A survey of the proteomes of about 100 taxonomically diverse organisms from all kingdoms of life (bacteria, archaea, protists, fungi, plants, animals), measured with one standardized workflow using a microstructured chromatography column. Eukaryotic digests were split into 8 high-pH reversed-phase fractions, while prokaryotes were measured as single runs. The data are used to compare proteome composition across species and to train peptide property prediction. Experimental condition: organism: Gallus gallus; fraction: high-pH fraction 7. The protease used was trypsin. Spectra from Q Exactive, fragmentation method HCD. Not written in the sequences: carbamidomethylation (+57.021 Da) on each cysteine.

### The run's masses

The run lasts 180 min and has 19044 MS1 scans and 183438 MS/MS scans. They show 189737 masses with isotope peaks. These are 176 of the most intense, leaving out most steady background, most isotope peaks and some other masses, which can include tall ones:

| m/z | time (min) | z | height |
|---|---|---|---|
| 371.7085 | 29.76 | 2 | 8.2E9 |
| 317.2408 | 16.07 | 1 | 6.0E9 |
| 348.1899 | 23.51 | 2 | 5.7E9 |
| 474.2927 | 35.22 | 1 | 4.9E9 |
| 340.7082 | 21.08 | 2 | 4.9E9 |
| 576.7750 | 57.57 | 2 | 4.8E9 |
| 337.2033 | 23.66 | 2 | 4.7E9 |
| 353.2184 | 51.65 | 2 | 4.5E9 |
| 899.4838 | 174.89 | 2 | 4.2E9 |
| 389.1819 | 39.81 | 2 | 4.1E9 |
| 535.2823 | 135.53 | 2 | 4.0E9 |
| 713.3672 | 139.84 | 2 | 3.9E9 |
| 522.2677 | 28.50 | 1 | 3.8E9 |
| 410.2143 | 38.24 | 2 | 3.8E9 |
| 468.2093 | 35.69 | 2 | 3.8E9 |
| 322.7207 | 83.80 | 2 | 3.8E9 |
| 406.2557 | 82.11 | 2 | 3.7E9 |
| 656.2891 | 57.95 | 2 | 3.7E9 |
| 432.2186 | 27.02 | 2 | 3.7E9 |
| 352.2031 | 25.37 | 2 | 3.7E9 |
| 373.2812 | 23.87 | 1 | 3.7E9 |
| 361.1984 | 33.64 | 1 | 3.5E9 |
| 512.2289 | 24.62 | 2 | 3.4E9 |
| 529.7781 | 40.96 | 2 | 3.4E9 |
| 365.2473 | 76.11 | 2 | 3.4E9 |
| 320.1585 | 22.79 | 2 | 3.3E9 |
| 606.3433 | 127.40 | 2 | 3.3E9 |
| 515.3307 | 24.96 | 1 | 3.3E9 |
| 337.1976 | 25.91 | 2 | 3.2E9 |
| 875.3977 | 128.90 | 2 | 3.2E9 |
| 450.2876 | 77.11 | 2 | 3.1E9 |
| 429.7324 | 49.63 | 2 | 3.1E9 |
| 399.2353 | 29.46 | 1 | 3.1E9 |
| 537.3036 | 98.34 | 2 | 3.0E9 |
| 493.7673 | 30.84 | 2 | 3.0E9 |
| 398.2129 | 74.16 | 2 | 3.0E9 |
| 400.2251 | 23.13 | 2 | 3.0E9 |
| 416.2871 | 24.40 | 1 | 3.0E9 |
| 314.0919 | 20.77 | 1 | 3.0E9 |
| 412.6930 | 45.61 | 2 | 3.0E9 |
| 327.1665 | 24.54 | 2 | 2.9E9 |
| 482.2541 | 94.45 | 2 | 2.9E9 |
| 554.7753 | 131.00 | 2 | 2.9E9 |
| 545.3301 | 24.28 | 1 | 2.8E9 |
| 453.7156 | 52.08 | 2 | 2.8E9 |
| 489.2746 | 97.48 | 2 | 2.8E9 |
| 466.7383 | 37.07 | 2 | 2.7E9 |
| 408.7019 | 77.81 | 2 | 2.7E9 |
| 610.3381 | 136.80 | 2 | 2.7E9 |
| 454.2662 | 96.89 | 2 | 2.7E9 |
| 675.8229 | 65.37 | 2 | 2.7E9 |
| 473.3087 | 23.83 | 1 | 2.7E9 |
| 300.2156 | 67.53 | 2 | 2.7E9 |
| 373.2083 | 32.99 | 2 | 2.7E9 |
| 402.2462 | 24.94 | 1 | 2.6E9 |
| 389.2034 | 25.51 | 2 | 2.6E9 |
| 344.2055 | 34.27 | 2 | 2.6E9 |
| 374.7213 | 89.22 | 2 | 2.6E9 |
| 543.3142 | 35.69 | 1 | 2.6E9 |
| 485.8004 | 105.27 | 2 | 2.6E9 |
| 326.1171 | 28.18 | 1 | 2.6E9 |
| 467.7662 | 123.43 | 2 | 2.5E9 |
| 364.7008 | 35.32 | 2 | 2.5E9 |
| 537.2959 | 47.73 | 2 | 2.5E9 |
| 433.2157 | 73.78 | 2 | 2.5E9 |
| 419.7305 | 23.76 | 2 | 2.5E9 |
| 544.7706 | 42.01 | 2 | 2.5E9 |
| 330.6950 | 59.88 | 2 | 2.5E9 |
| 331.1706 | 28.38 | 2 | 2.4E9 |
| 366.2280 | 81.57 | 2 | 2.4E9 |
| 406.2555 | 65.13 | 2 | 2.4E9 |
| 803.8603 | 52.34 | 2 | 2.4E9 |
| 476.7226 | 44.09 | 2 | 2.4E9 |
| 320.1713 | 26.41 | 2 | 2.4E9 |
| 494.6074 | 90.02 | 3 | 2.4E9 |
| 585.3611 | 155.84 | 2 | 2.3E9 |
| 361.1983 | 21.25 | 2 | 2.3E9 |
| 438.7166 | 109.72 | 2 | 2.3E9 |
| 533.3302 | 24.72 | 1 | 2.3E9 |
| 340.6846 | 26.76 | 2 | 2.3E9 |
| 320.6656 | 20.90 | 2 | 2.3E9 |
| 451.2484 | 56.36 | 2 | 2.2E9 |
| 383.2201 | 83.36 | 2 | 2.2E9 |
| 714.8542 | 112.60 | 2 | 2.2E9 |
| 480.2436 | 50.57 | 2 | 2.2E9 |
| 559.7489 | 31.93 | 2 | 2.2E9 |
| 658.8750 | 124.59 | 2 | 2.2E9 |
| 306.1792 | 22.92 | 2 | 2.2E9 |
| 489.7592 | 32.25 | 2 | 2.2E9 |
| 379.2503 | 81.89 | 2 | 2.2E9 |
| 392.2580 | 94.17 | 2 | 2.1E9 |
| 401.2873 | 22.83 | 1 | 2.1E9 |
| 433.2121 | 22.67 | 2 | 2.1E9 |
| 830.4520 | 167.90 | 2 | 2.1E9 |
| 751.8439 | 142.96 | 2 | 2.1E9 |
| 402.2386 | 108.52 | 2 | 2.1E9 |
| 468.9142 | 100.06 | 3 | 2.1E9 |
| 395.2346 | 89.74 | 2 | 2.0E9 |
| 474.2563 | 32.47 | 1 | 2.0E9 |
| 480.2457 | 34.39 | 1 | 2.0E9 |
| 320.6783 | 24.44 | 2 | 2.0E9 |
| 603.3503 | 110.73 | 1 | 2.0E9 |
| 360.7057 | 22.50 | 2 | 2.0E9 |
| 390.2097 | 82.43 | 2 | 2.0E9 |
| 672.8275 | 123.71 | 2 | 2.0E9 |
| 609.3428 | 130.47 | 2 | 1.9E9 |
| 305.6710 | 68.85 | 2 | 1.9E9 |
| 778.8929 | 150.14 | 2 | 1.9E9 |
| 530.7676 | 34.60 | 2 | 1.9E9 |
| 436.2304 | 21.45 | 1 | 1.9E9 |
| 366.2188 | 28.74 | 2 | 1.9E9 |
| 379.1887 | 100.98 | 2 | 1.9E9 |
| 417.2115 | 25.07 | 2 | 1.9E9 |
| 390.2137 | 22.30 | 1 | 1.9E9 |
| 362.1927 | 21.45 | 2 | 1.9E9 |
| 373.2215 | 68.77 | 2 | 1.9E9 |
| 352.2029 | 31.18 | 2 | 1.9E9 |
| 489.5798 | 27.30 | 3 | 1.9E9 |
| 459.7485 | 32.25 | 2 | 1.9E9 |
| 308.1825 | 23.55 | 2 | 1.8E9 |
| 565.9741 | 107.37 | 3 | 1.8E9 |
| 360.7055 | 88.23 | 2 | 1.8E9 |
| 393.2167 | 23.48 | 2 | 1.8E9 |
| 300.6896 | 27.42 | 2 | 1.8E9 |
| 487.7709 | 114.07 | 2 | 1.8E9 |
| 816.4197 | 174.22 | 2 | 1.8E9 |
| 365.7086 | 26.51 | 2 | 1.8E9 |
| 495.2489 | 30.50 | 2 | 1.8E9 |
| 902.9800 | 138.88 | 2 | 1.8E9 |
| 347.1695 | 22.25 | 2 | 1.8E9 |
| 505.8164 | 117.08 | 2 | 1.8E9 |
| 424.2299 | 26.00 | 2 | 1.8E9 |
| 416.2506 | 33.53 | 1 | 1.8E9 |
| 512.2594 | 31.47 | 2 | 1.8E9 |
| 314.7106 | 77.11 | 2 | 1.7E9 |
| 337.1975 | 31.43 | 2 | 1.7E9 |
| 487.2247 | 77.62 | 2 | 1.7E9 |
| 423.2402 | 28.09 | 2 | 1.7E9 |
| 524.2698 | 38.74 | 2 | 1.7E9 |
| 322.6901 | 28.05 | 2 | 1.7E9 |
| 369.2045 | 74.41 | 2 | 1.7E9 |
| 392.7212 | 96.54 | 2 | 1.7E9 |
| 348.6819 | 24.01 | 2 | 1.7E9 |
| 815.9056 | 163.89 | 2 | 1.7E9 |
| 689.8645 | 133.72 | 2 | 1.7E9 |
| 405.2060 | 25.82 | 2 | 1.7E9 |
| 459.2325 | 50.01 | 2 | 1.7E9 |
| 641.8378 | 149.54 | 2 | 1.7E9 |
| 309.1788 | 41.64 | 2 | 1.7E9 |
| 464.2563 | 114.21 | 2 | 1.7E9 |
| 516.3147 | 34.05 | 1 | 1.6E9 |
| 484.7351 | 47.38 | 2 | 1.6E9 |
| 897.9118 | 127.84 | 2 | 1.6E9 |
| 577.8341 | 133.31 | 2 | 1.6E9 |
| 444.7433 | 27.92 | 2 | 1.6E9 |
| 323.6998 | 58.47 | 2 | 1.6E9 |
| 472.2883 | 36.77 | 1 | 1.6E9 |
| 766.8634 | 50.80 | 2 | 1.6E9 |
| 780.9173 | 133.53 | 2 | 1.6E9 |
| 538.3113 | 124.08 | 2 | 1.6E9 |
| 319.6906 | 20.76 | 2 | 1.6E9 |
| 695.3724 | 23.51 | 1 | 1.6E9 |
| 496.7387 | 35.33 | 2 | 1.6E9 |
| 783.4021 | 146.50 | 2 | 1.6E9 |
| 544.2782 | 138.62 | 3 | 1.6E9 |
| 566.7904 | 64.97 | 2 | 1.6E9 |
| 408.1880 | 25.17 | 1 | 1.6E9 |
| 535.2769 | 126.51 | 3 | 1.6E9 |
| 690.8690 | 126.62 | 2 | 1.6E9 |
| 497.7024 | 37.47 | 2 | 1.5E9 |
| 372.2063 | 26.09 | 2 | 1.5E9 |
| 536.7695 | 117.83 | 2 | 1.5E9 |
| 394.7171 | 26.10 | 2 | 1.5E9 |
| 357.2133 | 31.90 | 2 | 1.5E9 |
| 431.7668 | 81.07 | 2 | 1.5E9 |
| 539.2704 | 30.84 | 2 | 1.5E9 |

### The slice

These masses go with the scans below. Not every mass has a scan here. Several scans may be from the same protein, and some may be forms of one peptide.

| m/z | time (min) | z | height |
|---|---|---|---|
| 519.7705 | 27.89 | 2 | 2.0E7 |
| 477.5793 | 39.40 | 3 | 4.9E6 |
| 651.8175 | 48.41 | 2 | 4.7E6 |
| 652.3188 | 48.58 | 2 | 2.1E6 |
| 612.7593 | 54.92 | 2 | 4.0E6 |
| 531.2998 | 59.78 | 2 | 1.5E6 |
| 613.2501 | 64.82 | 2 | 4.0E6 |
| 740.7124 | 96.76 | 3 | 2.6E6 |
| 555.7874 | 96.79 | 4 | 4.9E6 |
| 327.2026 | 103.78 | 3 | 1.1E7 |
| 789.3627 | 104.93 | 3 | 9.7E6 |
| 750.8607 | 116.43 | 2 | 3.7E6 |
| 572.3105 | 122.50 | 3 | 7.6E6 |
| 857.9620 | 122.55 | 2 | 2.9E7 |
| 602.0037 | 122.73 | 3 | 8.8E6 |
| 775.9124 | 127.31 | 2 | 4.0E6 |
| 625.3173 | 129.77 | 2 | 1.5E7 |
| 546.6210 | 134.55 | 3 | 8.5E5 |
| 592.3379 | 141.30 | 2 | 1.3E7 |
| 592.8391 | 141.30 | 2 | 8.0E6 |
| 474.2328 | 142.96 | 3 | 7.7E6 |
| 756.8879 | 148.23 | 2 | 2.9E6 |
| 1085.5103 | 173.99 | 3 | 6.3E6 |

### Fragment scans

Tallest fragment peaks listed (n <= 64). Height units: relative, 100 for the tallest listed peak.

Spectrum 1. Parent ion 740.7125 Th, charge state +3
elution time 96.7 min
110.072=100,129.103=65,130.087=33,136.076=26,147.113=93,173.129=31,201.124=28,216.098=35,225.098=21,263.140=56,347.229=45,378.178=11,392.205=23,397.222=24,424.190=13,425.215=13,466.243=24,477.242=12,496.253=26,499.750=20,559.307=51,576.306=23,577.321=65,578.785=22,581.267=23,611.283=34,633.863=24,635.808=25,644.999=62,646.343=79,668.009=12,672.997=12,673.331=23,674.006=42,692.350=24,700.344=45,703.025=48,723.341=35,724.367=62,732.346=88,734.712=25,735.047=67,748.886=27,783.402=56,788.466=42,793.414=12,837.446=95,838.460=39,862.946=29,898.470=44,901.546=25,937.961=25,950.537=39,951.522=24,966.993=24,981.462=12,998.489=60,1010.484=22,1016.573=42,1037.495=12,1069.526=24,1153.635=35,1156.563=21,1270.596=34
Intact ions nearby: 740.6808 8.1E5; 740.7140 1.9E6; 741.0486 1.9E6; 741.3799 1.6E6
Ion assignments: 147.11 -> y(1) +K; 347.23 -> y(3) +SL; 559.31 -> y(5) +PD; 646.34 -> y(6) +S; 783.40 -> y(7) +H; 392.21 -> y(7)²⁺; 998.49 -> y(9) +SQ; 499.75 -> y(9)²⁺; 1069.53 -> y(10) +A; 1156.56 -> y(11) +S; 578.79 -> y(11)²⁺; 1270.60 -> y(12) +N; 635.81 -> y(12)²⁺; 692.35 -> y(13)²⁺ +L; 748.89 -> y(14)²⁺ +L; 862.95 -> y(16)²⁺ +DL; 898.47 -> y(17)²⁺ +A; 966.99 -> y(18)²⁺ +H; 645.00 -> y(18)³⁺; 674.01 -> y(19)³⁺ +S; 703.03 -> y(20)³⁺ +S; 201.12 -> b(2) +IS; 425.22 -> b(4) +SH; 496.25 -> b(5) +A; 611.28 -> b(6) +D; 724.37 -> b(7) +L; 837.45 -> b(8) +L; 950.54 -> b(9) +L; 576.31 -> b(11)²⁺ +NS; 129.10 -> y(1)-H2O; 130.09 -> y(1)-NH3; 981.46 -> y(9)-NH3; 173.13 -> a(2); 397.22 -> a(4); 734.71 -> precursor-H2O³⁺; 735.05 -> precursor-NH3³⁺; 216.10 -> internal SQ; 225.10 -> internal SH; 110.07 -> immonium H
First choice: ISSHADLLLNSASQHSPDSLK
Conf.: very strong, 99%
Also possible: none in contention
From: phosphatidylinositol-3,4-bisphosphate 4-phosphatase (INPP4B, A0A1D5PYC2)

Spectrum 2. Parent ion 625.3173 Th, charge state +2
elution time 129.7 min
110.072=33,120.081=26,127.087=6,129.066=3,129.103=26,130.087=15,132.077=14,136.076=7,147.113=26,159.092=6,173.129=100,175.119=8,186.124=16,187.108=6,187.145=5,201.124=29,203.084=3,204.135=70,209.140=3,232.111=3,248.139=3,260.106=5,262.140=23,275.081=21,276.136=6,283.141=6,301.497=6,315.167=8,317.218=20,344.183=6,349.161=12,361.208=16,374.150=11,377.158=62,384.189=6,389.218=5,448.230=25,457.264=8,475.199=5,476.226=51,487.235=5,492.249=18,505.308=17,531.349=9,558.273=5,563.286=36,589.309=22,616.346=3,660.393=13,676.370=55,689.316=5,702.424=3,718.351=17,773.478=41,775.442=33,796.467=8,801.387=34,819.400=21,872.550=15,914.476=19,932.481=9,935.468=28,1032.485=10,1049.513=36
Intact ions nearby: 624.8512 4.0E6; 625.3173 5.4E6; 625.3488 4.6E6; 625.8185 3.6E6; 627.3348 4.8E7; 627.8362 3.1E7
Ion assignments: 147.11 -> y(1) +K; 262.14 -> y(2) +D; 361.21 -> y(3) +V; 492.25 -> y(4) +M; 563.29 -> y(5) +A; 676.37 -> y(6) +I; 775.44 -> y(7) +V; 935.47 -> y(8) +C; 1049.51 -> y(9) +N; 201.12 -> b(2) +SL; 315.17 -> b(3) +N; 475.20 -> b(4) +C; 129.10 -> y(1)-H2O; 130.09 -> y(1)-NH3; 344.18 -> y(3)-NH3; 1032.49 -> y(9)-NH3; 173.13 -> a(2); 374.15 -> internal NCV; 487.24 -> internal LNCV
First choice: SLNCVIAMVDK
Conf.: very strong, 99%
Also possible: none in contention
From: phosphatidylinositol-3,4-bisphosphate 4-phosphatase (INPP4B, A0A1D5PYC2)

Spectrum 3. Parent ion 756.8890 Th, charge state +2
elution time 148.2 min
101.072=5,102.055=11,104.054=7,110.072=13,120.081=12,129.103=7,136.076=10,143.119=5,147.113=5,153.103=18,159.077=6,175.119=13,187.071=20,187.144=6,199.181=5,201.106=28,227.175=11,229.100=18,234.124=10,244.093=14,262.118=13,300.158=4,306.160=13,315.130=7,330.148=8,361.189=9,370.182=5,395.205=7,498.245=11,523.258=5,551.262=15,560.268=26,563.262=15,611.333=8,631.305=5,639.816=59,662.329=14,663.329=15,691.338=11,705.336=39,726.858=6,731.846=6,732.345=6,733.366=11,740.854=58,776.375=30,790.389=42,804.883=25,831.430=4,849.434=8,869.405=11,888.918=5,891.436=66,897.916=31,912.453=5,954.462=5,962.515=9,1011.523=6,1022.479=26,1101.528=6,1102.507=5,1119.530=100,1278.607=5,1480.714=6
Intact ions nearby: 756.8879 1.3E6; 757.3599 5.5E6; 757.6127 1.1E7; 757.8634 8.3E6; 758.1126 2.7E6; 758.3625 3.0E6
Ion assignments: -
First choice: unknown

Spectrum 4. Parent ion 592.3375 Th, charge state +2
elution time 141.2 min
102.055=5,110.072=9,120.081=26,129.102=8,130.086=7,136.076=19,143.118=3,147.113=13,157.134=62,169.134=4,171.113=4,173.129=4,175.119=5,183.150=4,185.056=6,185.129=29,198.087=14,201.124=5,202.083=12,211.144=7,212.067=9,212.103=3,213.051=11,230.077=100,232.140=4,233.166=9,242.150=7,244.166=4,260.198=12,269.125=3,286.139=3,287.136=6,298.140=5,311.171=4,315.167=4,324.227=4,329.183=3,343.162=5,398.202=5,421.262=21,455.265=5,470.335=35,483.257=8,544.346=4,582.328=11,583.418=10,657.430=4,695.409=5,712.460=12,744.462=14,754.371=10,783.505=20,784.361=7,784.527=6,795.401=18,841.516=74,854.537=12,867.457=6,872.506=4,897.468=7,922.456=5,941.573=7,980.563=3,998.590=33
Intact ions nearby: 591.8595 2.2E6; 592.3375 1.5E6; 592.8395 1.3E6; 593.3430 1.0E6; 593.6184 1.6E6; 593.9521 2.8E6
Ion assignments: 147.11 -> y(1) +K; 260.20 -> y(2) +L; 544.35 -> y(5) +NAV; 657.43 -> y(6) +L; 744.46 -> y(7) +S; 841.52 -> y(8) +P; 421.26 -> y(8)²⁺; 230.08 -> b(2) +DN; 343.16 -> b(3) +L; 754.37 -> b(7); 129.10 -> y(1)-H2O; 130.09 -> y(1)-NH3; 212.07 -> b(2)-H2O; 213.05 -> b(2)-NH3; 202.08 -> a(2); 315.17 -> a(3); 483.26 -> internal PSLNA; 582.33 -> internal PSLNAV
First choice: DNLPSLNAVLK
Conf.: very strong, 99%
Also possible: none in contention
From: phosphatidylinositol-3,4-bisphosphate 4-phosphatase (INPP4B, A0A1D5PYC2)

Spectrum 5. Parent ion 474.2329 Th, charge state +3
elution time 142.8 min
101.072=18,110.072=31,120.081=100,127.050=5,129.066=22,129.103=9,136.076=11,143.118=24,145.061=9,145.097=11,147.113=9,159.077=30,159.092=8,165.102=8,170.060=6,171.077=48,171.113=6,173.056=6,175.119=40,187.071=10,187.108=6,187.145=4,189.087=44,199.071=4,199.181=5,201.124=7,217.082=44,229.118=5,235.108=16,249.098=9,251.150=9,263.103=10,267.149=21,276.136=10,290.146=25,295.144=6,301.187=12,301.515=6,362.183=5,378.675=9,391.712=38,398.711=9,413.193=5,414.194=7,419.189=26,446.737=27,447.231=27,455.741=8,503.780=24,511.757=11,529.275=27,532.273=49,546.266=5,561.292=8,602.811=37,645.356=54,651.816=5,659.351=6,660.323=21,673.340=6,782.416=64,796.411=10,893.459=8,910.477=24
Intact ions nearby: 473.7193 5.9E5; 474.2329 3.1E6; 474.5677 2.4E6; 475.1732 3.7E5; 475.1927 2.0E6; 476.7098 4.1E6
Ion assignments: 175.12 -> y(1) +R; 290.15 -> y(2) +D; 419.19 -> y(3) +E; 532.27 -> y(4) +I; 645.36 -> y(5) +L; 782.42 -> y(6) +H; 391.71 -> y(6)²⁺; 910.48 -> y(7) +Q; 455.74 -> y(7)²⁺; 529.28 -> y(8)²⁺ +F; 602.81 -> y(9)²⁺ +F; 660.32 -> y(10)²⁺ +D; 217.08 -> b(2) +TD; 446.74 -> y(7)-H2O²⁺; 447.23 -> y(7)-NH3²⁺; 651.82 -> y(10)-NH3²⁺; 199.07 -> b(2)-H2O; 189.09 -> a(2); 235.11 -> internal DF-CO; 251.15 -> internal HL; 263.10 -> internal DF; 267.15 -> internal FF-CO; 276.14 -> internal FQ; 295.14 -> internal FF; 413.19 -> internal FQH; 101.07 -> immonium Q; 110.07 -> immonium H; 120.08 -> immonium F
First choice: TDFFQHLIEDR
Conf.: strong, 95%
Also possible: none in contention
From: Protein transport protein Sec24B (RCJMB04_2p15, Q5ZM67)

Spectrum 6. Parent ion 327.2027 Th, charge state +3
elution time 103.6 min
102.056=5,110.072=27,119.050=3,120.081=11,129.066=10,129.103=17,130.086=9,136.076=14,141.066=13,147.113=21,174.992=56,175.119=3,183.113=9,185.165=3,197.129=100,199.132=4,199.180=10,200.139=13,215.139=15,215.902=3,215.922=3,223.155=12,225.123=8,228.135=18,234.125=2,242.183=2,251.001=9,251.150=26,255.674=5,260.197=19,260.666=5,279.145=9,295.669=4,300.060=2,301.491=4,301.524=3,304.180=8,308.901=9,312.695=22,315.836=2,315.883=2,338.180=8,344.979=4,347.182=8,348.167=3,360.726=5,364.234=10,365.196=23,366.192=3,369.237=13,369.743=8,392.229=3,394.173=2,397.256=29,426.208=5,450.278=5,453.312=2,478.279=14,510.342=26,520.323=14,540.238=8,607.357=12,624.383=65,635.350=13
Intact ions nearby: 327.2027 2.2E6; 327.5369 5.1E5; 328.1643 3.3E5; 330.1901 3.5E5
Ion assignments: 147.11 -> y(1) +K; 260.20 -> y(2) +I; 397.26 -> y(3) +H; 199.13 -> y(3)²⁺; 510.34 -> y(4) +L; 255.67 -> y(4)²⁺; 624.38 -> y(5) +N; 312.70 -> y(5)²⁺; 369.24 -> y(6)²⁺ +I; 129.10 -> y(1)-H2O; 130.09 -> y(1)-NH3; 607.36 -> y(5)-NH3; 304.18 -> y(5)-NH3²⁺; 360.73 -> y(6)-NH3²⁺; 225.12 -> b(2)-H2O; 102.06 -> a(1); 215.14 -> a(2); 364.23 -> internal LHI; 365.20 -> internal NLH; 478.28 -> internal INLH; 110.07 -> immonium H
First choice: ELINLHIK
Conf.: strong, 90%
Also possible: none in contention
From: phosphatidylinositol-3,4-bisphosphate 4-phosphatase (INPP4B, A0A1D5PYC2) (or a close relative)

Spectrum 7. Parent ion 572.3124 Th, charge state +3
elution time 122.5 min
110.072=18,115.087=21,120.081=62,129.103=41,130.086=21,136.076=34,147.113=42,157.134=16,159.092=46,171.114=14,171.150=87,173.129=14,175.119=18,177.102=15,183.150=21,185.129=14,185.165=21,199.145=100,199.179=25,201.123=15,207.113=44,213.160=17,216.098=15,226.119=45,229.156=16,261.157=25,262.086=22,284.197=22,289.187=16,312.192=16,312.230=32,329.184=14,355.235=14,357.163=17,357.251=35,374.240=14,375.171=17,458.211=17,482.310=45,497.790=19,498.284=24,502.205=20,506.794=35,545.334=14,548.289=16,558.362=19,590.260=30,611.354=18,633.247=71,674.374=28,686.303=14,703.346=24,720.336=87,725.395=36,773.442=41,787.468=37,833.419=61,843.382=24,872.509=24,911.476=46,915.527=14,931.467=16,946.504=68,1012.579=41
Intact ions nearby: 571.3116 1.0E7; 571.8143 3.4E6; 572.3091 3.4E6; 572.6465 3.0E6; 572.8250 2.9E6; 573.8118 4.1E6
Ion assignments: 147.11 -> y(1) +K; 261.16 -> y(2) +N; 374.24 -> y(3) +L; 558.36 -> y(5) +AL; 787.47 -> y(7) +TQ; 915.53 -> y(8) +Q; 1012.58 -> y(9) +P; 506.79 -> y(9)²⁺; 262.09 -> b(2) +CT; 375.17 -> b(3) +L; 590.26 -> b(5) +TN; 703.35 -> b(6) +I; 129.10 -> y(1)-H2O; 130.09 -> y(1)-NH3; 497.79 -> y(9)-H2O²⁺; 498.28 -> y(9)-NH3²⁺; 611.35 -> y(11)-H2O²⁺; 357.16 -> b(3)-H2O; 458.21 -> b(4)-H2O; 329.18 -> internal LTN
First choice: CTLTNIPQTQALLNK
Conf.: very strong, 99%
Also possible: none in contention
From: Protein transport protein Sec24B (RCJMB04_2p15, Q5ZM67)

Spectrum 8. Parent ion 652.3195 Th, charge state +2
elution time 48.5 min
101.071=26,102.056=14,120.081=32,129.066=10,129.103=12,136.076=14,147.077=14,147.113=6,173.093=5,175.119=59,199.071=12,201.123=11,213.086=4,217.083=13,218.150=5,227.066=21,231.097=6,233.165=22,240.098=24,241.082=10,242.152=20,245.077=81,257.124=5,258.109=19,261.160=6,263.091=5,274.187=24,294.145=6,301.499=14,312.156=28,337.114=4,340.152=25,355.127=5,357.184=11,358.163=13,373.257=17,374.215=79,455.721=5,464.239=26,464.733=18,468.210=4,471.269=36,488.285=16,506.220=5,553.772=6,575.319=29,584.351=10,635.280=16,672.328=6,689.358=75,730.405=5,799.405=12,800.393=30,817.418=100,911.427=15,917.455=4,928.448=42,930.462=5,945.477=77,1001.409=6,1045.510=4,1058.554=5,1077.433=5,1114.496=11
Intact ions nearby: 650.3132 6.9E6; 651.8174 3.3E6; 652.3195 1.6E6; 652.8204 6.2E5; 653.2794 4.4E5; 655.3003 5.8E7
Ion assignments: 175.12 -> y(1) +R; 274.19 -> y(2) +V; 373.26 -> y(3) +V; 488.29 -> y(4) +D; 575.32 -> y(5) +S; 689.36 -> y(6) +N; 817.42 -> y(7) +Q; 945.48 -> y(8) +Q; 1058.55 -> y(9) +I; 245.08 -> b(2) +ED; 358.16 -> b(3) +I; 672.33 -> y(6)-NH3; 799.41 -> y(7)-H2O; 800.39 -> y(7)-NH3; 928.45 -> y(8)-NH3; 464.24 -> y(8)-H2O²⁺; 464.73 -> y(8)-NH3²⁺; 227.07 -> b(2)-H2O; 340.15 -> b(3)-H2O; 468.21 -> b(4)-H2O; 102.06 -> a(1); 217.08 -> a(2); 242.15 -> internal IQ; 257.12 -> internal QQ; 101.07 -> immonium Q
First choice: EDIQQNSDVVR picked at isotope +1
Conf.: very strong, 99%
Also possible: none in contention
From: Bifunctional apoptosis regulator (BFAR, A0A8V0ZLI3)

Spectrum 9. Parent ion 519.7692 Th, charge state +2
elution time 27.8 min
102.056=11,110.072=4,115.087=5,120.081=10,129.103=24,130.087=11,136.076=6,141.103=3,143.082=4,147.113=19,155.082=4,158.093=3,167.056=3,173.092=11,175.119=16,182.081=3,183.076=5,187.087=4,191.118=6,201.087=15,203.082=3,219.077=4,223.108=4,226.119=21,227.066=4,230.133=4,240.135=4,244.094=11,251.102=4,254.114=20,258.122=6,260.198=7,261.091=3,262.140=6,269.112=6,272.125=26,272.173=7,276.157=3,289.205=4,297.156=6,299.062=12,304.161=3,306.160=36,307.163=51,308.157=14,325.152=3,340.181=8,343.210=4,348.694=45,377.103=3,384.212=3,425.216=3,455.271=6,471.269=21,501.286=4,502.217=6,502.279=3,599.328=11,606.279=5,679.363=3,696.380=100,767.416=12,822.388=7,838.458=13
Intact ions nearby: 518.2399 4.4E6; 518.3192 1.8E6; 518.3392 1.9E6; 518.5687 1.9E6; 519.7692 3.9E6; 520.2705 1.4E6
Ion assignments: 175.12 -> y(1) +R; 272.17 -> y(2) +P; 343.21 -> y(3) +A; 471.27 -> y(5) +GA; 599.33 -> y(6) +Q; 696.38 -> y(7) +P; 348.69 -> y(7)²⁺; 767.42 -> y(8) +A; 384.21 -> y(8)²⁺; 838.46 -> y(9) +A; 201.09 -> b(2) +EA; 272.13 -> b(3) +A; 158.09 -> y(1)-NH3; 340.18 -> y(7)-NH3²⁺; 183.08 -> b(2)-H2O; 254.11 -> b(3)-H2O; 325.15 -> b(4)-H2O; 102.06 -> a(1); 173.09 -> a(2); 115.09 -> internal AA-CO; 143.08 -> internal AA; 226.12 -> internal PQ; 240.14 -> internal AAP; 297.16 -> internal APQ; 425.22 -> internal PQGAA
First choice: EAAAPQGAAPR
Conf.: very strong, 99%
Also possible: none in contention
From: Protein transport protein Sec24B (RCJMB04_2p15, Q5ZM67)

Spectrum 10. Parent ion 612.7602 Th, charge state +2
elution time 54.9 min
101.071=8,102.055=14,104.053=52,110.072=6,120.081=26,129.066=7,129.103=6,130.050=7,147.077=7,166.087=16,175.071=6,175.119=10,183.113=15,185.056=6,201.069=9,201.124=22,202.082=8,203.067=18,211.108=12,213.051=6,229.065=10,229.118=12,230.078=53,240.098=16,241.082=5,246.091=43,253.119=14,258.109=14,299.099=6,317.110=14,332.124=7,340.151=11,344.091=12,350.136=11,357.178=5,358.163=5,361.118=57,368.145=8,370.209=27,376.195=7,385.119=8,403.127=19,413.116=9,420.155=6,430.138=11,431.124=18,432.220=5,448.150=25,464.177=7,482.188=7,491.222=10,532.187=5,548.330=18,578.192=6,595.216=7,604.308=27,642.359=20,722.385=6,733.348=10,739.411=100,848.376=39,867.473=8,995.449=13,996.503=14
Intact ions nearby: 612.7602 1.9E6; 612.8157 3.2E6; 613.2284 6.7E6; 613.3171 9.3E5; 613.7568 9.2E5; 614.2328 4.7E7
Ion assignments: 175.12 -> y(1) +R; 376.20 -> y(3) +NS; 491.22 -> y(4) +D; 604.31 -> y(5) +L; 733.35 -> y(6) +E; 848.38 -> y(7) +D; 995.45 -> y(8) +F; 230.08 -> b(2) +DN; 213.05 -> b(2)-NH3; 202.08 -> a(2); 299.10 -> internal DNS-H2O; 317.11 -> internal DNS; 340.15 -> internal DEL-H2O; 358.16 -> internal DEL; 102.06 -> immonium E; 120.08 -> immonium F
First choice: DNFDELDNSR
Conf.: very strong, 99%
Also possible: none in contention
From: Tubulin gamma chain (TUBG1, A0A8V0ZQB5)

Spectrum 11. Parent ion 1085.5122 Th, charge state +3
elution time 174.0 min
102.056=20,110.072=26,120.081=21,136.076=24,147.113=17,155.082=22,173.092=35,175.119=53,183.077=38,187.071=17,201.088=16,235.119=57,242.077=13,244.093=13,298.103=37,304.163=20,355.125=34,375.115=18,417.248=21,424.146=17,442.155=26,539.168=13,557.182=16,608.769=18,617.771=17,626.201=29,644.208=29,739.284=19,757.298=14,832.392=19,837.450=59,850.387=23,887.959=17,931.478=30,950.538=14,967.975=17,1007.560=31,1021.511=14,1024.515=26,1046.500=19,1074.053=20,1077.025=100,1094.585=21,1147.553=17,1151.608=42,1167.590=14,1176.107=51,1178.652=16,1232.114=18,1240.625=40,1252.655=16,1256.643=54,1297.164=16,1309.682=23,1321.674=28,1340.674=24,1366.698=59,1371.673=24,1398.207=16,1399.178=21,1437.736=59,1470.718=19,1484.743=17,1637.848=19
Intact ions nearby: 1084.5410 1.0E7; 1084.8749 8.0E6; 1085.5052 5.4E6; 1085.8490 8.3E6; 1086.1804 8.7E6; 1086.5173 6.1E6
Ion assignments: 175.12 -> y(1) +R; 304.16 -> y(2) +E; 417.25 -> y(3) +L; 837.45 -> y(7); 950.54 -> y(8) +L; 1007.56 -> y(9) +G; 1094.59 -> y(10) +S; 1151.61 -> y(11) +G; 1252.66 -> y(12) +T; 1309.68 -> y(13) +G; 1366.70 -> y(14) +G; 1437.74 -> y(15) +A; 1637.85 -> y(17) +SI; 887.96 -> y(18)²⁺ +H; 967.98 -> y(19)²⁺ +C; 1024.52 -> y(20)²⁺ +L; 1074.05 -> y(21)²⁺ +V; 1176.11 -> y(23)²⁺ +GF; 1240.63 -> y(24)²⁺ +E; 1297.16 -> y(25)²⁺ +L; 1340.67 -> y(26)²⁺ +S; 1398.21 -> y(27)²⁺ +D; 201.09 -> b(2) +EA; 1167.59 -> y(23)-NH3²⁺; 1232.11 -> y(24)-NH3²⁺; 183.08 -> b(2)-H2O; 298.10 -> b(3)-H2O; 355.13 -> b(4)-H2O; 442.16 -> b(5)-H2O; 557.18 -> b(6)-H2O; 644.21 -> b(7)-H2O; 757.30 -> b(8)-H2O; 102.06 -> a(1); 173.09 -> a(2); 187.07 -> internal AD; 244.09 -> internal ADG; 375.12 -> internal DGSD; 110.07 -> immonium H; 120.08 -> immonium F; 136.08 -> immonium Y
First choice: EADGSDSLEGFVLCHSIAGGTGSGLGSYLLER
Conf.: very strong, 99%
Also possible: none in contention
From: Tubulin gamma chain (TUBG1, A0A8V0ZQB5) (or a close relative)

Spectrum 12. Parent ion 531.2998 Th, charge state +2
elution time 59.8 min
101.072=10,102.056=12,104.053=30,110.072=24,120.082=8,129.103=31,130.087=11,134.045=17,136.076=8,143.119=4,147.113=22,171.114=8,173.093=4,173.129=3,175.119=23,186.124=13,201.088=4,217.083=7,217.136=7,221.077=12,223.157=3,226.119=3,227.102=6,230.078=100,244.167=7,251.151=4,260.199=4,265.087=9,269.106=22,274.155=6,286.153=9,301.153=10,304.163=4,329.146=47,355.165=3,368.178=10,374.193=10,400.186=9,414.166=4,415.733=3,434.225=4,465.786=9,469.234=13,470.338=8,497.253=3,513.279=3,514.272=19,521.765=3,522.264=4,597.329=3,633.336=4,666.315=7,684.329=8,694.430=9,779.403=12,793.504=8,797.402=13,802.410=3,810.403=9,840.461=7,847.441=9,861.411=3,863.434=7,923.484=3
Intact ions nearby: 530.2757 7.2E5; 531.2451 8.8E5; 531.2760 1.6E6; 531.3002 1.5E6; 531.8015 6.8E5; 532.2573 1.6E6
Ion assignments: 147.11 -> y(1) +K; 260.20 -> y(2) +L; 470.34 -> y(4) +PL; 694.43 -> y(6) +HS; 793.50 -> y(7) +V; 465.79 -> y(8)²⁺ +H; 269.11 -> b(2) +MH; 368.18 -> b(3) +V; 802.41 -> b(7); 129.10 -> y(1)-H2O; 130.09 -> y(1)-NH3; 104.05 -> immonium M; 110.07 -> immonium H
First choice: MHVHSPLLK
Conf.: strong, 85%
Also possible: none in contention
From: phosphatidylinositol-3,4-bisphosphate 4-phosphatase (INPP4B, A0A1D5PYC2)

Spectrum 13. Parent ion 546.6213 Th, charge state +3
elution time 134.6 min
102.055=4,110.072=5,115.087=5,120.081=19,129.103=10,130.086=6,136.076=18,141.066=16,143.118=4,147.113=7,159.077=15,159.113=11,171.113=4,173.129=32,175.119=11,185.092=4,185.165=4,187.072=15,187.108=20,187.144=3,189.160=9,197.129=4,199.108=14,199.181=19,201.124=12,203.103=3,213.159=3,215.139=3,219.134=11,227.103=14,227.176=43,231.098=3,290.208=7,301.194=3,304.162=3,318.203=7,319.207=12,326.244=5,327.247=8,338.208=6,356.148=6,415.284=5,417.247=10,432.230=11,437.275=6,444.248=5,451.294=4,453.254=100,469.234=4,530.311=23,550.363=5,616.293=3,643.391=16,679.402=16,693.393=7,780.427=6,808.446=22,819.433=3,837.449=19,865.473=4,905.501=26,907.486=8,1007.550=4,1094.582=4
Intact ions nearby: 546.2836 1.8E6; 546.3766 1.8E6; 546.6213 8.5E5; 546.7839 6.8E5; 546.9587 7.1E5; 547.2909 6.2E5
Compared with scan 11, the neutral mass is about 1616.67 Da lighter. Shared peaks include scan 11's y(1), y(2), y(3), y(7), y(9) and y(10).
Ion assignments: 175.12 -> y(1) +R; 304.16 -> y(2) +E; 417.25 -> y(3) +L; 693.39 -> y(5) +YL; 780.43 -> y(6) +S; 837.45 -> y(7) +G; 1007.55 -> y(9) +GL; 1094.58 -> y(10) +S; 201.12 -> b(2) +SI; 819.43 -> y(7)-H2O; 173.13 -> a(2); 102.06 -> immonium E; 136.08 -> immonium Y
First choice: SIAGGTGSGLGSYLLER
Conf.: very strong, 99%
Also possible: none in contention
From: Tubulin gamma chain (TUBG1, A0A8V0ZQB5) (or a close relative)

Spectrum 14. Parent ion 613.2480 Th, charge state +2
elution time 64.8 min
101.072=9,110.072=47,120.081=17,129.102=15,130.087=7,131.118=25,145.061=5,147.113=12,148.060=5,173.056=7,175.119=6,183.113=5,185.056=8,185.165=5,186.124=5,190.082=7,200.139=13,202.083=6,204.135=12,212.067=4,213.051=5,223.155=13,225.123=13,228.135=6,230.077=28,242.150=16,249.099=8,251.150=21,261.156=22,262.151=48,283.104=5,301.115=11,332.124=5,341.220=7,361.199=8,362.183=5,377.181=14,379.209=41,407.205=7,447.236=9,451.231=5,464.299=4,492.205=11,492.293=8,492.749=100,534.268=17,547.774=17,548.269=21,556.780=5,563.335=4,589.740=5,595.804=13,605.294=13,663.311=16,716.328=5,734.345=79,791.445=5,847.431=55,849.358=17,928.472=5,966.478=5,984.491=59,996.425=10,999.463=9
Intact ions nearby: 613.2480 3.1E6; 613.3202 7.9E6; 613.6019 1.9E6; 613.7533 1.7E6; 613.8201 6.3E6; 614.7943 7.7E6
Relative to scan 10, the neutral mass is about 0.98 Da heavier. Shared peaks include scan 10's b(2) and y(1). Moved by the same mass: scan 10's y(3) to 377.18, y(4) to 492.21, y(5) to 605.29, y(7) to 849.36, y(8) to 996.43.
Ion assignments: 175.12 -> y(1) +R; 262.15 -> y(2) +S; 377.18 -> y(3) +N[+0.9840]; 492.21 -> y(4) +D; 605.29 -> y(5) +L; 849.36 -> y(7) +DE; 996.43 -> y(8) +F; 230.08 -> b(2) +DN; 716.33 -> y(6)-H2O; 212.07 -> b(2)-H2O; 213.05 -> b(2)-NH3; 202.08 -> a(2); 120.08 -> immonium F
First choice: DNFDELDN[+0.9840]SR
Conf.: strong, 90%
Also possible: none in contention
From: Tubulin gamma chain (TUBG1, A0A8V0ZQB5)

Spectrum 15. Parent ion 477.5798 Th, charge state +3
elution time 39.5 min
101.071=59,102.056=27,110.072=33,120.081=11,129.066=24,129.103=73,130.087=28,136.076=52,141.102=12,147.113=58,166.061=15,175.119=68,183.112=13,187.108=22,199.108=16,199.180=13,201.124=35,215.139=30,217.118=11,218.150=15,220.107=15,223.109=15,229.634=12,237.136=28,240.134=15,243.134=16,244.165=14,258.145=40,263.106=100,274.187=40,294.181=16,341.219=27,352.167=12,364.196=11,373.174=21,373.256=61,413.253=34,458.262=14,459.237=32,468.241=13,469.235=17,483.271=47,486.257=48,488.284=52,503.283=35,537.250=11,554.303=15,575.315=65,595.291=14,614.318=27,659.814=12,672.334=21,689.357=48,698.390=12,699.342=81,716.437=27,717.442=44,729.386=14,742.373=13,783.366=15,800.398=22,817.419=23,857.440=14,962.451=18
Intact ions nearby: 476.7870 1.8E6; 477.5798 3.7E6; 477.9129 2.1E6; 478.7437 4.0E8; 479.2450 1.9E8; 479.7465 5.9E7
Ion assignments: 175.12 -> y(1) +R; 274.19 -> y(2) +V; 373.26 -> y(3) +V; 488.28 -> y(4) +D; 575.32 -> y(5) +S; 689.36 -> y(6) +N; 817.42 -> y(7) +Q; 258.15 -> b(2) +KE; 373.17 -> b(3) +D; 486.26 -> b(4) +I; 614.32 -> b(5) +Q; 742.37 -> b(6) +Q; 672.33 -> y(6)-NH3; 800.40 -> y(7)-NH3; 240.13 -> b(2)-H2O; 468.24 -> b(4)-H2O; 469.24 -> b(4)-NH3; 458.26 -> a(4); 101.07 -> immonium Q; 102.06 -> immonium E
First choice: KEDIQQNSDVVR
Conf.: very strong, 99%
Also possible: none in contention
From: Bifunctional apoptosis regulator (BFAR, A0A8V0ZLI3)

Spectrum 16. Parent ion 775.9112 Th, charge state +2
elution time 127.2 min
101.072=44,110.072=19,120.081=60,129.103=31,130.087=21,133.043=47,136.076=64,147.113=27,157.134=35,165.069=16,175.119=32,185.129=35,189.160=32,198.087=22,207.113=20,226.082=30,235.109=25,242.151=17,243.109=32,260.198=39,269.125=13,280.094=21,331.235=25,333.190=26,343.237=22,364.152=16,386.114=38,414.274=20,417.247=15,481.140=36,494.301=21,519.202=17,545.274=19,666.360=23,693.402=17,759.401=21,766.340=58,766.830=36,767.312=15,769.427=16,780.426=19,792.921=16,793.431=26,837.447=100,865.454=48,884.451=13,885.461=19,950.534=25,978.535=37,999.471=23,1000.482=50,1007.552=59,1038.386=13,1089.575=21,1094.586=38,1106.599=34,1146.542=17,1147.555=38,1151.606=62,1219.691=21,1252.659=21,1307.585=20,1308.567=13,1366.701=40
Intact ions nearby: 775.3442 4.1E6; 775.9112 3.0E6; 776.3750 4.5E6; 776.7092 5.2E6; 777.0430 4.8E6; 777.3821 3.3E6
Against scan 13, the neutral mass is about 87.03 Da lighter. The peaks in common include that scan's y(1), y(3), y(6), y(7), y(9) and y(10).
Ion assignments: 175.12 -> y(1) +R; 417.25 -> y(3) +LE; 780.43 -> y(6) +SYL; 837.45 -> y(7) +G; 950.53 -> y(8) +L; 1007.55 -> y(9) +G; 1094.59 -> y(10) +S; 1151.61 -> y(11) +G; 1252.66 -> y(12) +T; 1366.70 -> y(14) +GG; 185.13 -> b(2) +IA; 242.15 -> b(3) +G; 157.13 -> a(2); 136.08 -> immonium Y
First choice: IAGGTGSGLGSYLLER
Conf.: very strong, 99%
Also possible: none in contention
From: Tubulin gamma chain (TUBG1, A0A8V0ZQB5) (or a close relative)

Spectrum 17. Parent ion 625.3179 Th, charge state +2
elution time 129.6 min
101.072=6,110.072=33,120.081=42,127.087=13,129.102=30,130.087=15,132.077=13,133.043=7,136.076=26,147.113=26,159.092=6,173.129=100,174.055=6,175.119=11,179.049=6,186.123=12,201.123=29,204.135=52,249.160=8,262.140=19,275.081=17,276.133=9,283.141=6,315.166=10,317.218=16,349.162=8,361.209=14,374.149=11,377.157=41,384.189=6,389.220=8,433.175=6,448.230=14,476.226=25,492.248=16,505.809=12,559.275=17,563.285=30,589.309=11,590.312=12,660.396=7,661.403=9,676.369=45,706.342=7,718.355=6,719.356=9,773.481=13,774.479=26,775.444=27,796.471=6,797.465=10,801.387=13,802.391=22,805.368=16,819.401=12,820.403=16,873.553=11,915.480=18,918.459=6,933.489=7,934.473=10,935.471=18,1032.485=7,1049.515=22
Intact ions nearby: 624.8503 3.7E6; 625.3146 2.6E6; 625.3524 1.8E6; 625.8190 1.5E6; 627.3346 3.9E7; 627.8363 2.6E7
Same precursor as scan 2 and at about the same time. The peaks in common include that scan's y(2), y(3), y(4), y(5), y(6), y(7), y(8) and y(9).
Ion assignments: 147.11 -> y(1) +K; 262.14 -> y(2) +D; 361.21 -> y(3) +V; 492.25 -> y(4) +M; 563.29 -> y(5) +A; 676.37 -> y(6) +I; 775.44 -> y(7) +V; 935.47 -> y(8) +C; 1049.52 -> y(9) +N; 201.12 -> b(2) +SL; 315.17 -> b(3) +N; 129.10 -> y(1)-H2O; 130.09 -> y(1)-NH3; 1032.49 -> y(9)-NH3; 173.13 -> a(2); 374.15 -> internal NCV; 133.04 -> immonium C(cam)
First choice: SLNCVIAMVDK
Conf.: very strong, 99%
Also possible: none in contention
From: phosphatidylinositol-3,4-bisphosphate 4-phosphatase (INPP4B, A0A1D5PYC2)

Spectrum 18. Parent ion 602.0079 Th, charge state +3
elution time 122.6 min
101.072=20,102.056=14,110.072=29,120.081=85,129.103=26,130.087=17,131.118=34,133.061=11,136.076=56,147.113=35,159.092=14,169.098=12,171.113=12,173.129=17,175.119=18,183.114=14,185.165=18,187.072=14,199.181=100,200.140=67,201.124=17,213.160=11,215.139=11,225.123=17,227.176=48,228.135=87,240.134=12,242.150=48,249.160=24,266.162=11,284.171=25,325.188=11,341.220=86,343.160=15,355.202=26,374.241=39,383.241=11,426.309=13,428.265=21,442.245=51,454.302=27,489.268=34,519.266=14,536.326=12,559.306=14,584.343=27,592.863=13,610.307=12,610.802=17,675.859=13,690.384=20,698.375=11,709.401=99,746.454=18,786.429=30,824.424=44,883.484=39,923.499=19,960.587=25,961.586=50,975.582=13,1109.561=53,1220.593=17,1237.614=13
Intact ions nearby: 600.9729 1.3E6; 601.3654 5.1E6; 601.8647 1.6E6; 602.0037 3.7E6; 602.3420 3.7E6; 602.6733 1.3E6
Ion assignments: 147.11 -> y(1) +K; 284.17 -> y(2) +H; 383.24 -> y(3) +V; 709.40 -> y(6) +PTQ; 355.20 -> y(6)²⁺; 824.42 -> y(7) +D; 923.50 -> y(8) +V; 1109.56 -> y(10) +GE; 1237.61 -> y(11) +Q; 675.86 -> y(12)²⁺ +I; 227.18 -> b(2) +IL; 341.22 -> b(3) +N; 454.30 -> b(4) +I; 129.10 -> y(1)-H2O; 130.09 -> y(1)-NH3; 266.16 -> y(2)-H2O; 1220.59 -> y(11)-NH3; 610.31 -> y(11)-H2O²⁺; 610.80 -> y(11)-NH3²⁺; 199.18 -> a(2); 426.31 -> a(4); 101.07 -> immonium Q; 102.06 -> immonium E; 110.07 -> immonium H
First choice: ILNIIQGEVDPTQVHK
Conf.: strong, 90%
Also possible: none in contention
From: Tubulin gamma chain (TUBG1, A0A8V0ZQB5) (or a close relative)

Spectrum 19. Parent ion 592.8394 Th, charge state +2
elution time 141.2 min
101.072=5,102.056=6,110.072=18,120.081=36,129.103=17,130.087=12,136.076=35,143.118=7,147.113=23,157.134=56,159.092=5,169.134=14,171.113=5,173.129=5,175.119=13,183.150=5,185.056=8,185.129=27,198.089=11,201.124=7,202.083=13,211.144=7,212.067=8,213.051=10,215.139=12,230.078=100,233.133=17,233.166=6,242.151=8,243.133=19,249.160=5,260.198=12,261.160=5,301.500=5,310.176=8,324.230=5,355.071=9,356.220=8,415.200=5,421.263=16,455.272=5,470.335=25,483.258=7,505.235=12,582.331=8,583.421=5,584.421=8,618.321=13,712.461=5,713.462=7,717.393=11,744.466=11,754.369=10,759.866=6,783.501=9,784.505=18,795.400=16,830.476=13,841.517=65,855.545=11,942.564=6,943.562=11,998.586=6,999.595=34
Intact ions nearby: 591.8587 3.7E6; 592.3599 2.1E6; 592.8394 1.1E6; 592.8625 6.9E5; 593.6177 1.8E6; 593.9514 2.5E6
Ion assignments: 147.11 -> y(1) +K; 260.20 -> y(2) +L; 744.47 -> y(7); 841.52 -> y(8) +P; 421.26 -> y(8)²⁺; 230.08 -> b(2) +DN; 754.37 -> b(7); 129.10 -> y(1)-H2O; 130.09 -> y(1)-NH3; 212.07 -> b(2)-H2O; 213.05 -> b(2)-NH3; 202.08 -> a(2); 483.26 -> internal PSLNA
First choice: DNLPSLNAVLK picked at isotope +1
Conf.: very strong, 99%
Also possible: none in contention
From: phosphatidylinositol-3,4-bisphosphate 4-phosphatase (INPP4B, A0A1D5PYC2)

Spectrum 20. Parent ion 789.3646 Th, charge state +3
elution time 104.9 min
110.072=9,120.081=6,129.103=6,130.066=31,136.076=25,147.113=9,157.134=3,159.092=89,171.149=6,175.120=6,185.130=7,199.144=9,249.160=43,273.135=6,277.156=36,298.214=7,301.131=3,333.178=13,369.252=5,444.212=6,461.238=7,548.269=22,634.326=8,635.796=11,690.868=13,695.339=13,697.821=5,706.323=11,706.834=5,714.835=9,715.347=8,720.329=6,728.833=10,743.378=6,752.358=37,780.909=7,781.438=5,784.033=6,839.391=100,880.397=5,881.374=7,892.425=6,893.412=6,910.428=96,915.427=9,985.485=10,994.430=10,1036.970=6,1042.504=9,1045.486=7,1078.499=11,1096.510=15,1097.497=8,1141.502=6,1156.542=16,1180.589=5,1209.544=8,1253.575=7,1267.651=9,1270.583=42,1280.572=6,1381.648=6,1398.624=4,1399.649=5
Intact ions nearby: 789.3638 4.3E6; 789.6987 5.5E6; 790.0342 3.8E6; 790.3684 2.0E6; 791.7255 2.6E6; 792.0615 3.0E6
Ion assignments: 147.11 -> y(1) +K; 333.18 -> y(3) +GE; 461.24 -> y(4) +Q; 548.27 -> y(5) +S; 695.34 -> y(6) +F; 752.36 -> y(7) +G; 839.39 -> y(8) +S; 910.43 -> y(9) +A; 1096.51 -> y(10) +W; 1045.49 -> y(21)²⁺; 277.16 -> b(2) +IY; 743.38 -> b(6); 985.49 -> b(10); 1042.50 -> b(11) +G; 1156.54 -> b(12) +N; 1270.58 -> b(13) +N; 635.80 -> b(13)²⁺; 728.83 -> b(14)²⁺ +W; 129.10 -> y(1)-H2O; 444.21 -> y(4)-NH3; 892.43 -> y(9)-H2O; 893.41 -> y(9)-NH3; 1078.50 -> y(10)-H2O; 720.33 -> b(14)-NH3²⁺; 1036.97 -> b(21)-H2O²⁺; 249.16 -> a(2); 273.14 -> internal NW-CO; 301.13 -> internal NW; 110.07 -> immonium H; 120.08 -> immonium F; 136.08 -> immonium Y; 159.09 -> immonium W
First choice: IYLSEHGGGAGNNWASGFSQGEK
Conf.: very strong, 99%
Also possible: none in contention
From: Tubulin gamma chain (TUBG1, A0A8V0ZQB5) (or a close relative)

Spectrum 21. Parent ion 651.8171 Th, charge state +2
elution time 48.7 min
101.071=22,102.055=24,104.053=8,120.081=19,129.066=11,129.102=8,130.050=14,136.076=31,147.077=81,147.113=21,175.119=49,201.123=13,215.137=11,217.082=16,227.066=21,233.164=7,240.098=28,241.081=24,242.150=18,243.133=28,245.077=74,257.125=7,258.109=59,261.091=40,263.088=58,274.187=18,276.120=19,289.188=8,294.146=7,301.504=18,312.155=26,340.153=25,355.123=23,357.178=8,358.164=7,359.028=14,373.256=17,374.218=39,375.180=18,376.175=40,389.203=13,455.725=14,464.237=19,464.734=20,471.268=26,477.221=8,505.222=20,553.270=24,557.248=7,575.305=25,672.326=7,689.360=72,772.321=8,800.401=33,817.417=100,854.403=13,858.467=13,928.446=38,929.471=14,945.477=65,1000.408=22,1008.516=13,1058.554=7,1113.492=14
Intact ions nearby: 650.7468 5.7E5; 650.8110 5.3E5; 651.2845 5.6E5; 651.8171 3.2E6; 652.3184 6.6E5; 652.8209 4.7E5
Against scan 15, this peptide measures about 128.10 Da lighter. The peaks in common include that scan's y(1), y(2), y(3), y(6) and y(7). Shifted by that mass: that scan's b(3) to 245.08 (b(2) here), b(4) to 358.16 (b(3) here).
Ion assignments: 175.12 -> y(1) +R; 274.19 -> y(2) +V; 373.26 -> y(3) +V; 689.36 -> y(6) +NSD; 817.42 -> y(7) +Q; 945.48 -> y(8) +Q; 1058.55 -> y(9) +I; 245.08 -> b(2) +ED; 358.16 -> b(3) +I; 672.33 -> y(6)-NH3; 800.40 -> y(7)-NH3; 928.45 -> y(8)-NH3; 464.24 -> y(8)-H2O²⁺; 464.73 -> y(8)-NH3²⁺; 227.07 -> b(2)-H2O; 340.15 -> b(3)-H2O; 102.06 -> a(1); 217.08 -> a(2); 242.15 -> internal IQ; 257.13 -> internal QQ; 357.18 -> internal DIQ; 101.07 -> immonium Q
First choice: EDIQQNSDVVR
Conf.: very strong, 99%
Also possible: none in contention
From: Bifunctional apoptosis regulator (BFAR, A0A8V0ZLI3)

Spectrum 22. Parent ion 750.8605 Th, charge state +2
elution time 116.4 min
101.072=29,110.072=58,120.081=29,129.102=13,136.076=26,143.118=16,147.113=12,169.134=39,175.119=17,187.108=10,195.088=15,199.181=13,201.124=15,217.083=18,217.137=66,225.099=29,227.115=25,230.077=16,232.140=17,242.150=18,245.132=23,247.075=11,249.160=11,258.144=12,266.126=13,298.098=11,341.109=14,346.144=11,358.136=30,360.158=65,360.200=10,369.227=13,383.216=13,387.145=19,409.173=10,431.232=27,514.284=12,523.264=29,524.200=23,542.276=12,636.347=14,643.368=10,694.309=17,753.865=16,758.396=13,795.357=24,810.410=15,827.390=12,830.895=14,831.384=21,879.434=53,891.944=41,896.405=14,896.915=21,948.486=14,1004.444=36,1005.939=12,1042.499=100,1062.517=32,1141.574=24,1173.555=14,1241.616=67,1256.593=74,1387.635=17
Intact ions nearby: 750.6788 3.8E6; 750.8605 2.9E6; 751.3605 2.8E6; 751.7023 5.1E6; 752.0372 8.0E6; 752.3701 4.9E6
Ion assignments: 175.12 -> y(1) +R; 232.14 -> y(2) +G; 360.20 -> y(3) +Q; 523.26 -> y(4) +Y; 636.35 -> y(5) +L; 879.43 -> y(7) +EN; 1042.50 -> y(8) +Y; 1141.57 -> y(9) +V; 1256.59 -> y(10) +D; 1387.64 -> y(11) +M; 245.13 -> b(2) +IM; 360.16 -> b(3) +D; 217.14 -> a(2); 346.14 -> internal MDV; 101.07 -> immonium Q; 136.08 -> immonium Y
First choice: IMDVYENLYQGR
Conf.: very strong, 99%
Also possible: none in contention
From: non-specific serine/threonine protein kinase (MAPKAPK2, F1NCY7)

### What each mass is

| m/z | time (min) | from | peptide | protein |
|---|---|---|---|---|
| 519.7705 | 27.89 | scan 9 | EAAAPQGAAPR | Protein transport protein Sec24B (Q5ZM67) |
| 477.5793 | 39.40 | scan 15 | KEDIQQNSDVVR | BFAR |
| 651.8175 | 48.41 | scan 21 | EDIQQNSDVVR | BFAR |
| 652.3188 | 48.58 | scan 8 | EDIQQNSDVVR picked at isotope +1 | BFAR |
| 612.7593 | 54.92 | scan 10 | DNFDELDNSR | TUBG1 |
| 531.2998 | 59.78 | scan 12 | MHVHSPLLK | INPP4B |
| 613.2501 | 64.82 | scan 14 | DNFDELDN[+0.9840]SR | TUBG1 |
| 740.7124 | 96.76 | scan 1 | ISSHADLLLNSASQHSPDSLK | INPP4B |
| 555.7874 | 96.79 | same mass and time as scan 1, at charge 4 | ISSHADLLLNSASQHSPDSLK | INPP4B |
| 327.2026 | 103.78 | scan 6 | ELINLHIK | INPP4B (or a close relative) |
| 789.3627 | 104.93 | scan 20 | IYLSEHGGGAGNNWASGFSQGEK | TUBG1 (or a close relative) |
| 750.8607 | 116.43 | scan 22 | IMDVYENLYQGR | MAPKAPK2 |
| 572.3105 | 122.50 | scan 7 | CTLTNIPQTQALLNK | Protein transport protein Sec24B (Q5ZM67) |
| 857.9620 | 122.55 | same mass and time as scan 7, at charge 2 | CTLTNIPQTQALLNK | Protein transport protein Sec24B (Q5ZM67) |
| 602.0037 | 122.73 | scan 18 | ILNIIQGEVDPTQVHK | TUBG1 (or a close relative) |
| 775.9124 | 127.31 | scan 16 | IAGGTGSGLGSYLLER | TUBG1 (or a close relative) |
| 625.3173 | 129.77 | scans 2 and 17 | SLNCVIAMVDK | INPP4B |
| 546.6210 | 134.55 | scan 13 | SIAGGTGSGLGSYLLER | TUBG1 (or a close relative) |
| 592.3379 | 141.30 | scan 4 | DNLPSLNAVLK | INPP4B |
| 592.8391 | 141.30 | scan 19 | DNLPSLNAVLK picked at isotope +1 | INPP4B |
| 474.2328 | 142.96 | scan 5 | TDFFQHLIEDR | Protein transport protein Sec24B (Q5ZM67) |
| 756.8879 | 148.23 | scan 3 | no label | - |
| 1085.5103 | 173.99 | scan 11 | EADGSDSLEGFVLCHSIAGGTGSGLGSYLLER | TUBG1 (or a close relative) |

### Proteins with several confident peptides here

- Scans 1, 2, 4, 6, 12, 17 and 19: 5 peptides of phosphatidylinositol-3,4-bisphosphate 4-phosphatase (INPP4B, A0A1D5PYC2). These scans cover residues 259-269, 304-311, 386-394, 461-481 and 571-581 of its 972 residues. 1 of the peptides could also come from a close relative.
- Scans 5, 7 and 9: 3 peptides of Protein transport protein Sec24B (RCJMB04_2p15, Q5ZM67). These scans cover residues 27-37, 528-542 and 1204-1214 of its 1234 residues.
- Scans 8, 15 and 21: 2 peptides of Bifunctional apoptosis regulator (BFAR, A0A8V0ZLI3). These scans cover residues 104-115 of its 456 residues.
- Scans 10, 11, 13, 14, 16, 18 and 20: 6 peptides of Tubulin gamma chain (TUBG1, A0A8V0ZQB5). These scans cover residues 91-113, 125-156, 336-351 and 432-441 of its 467 residues. 5 of the peptides could also come from a close relative.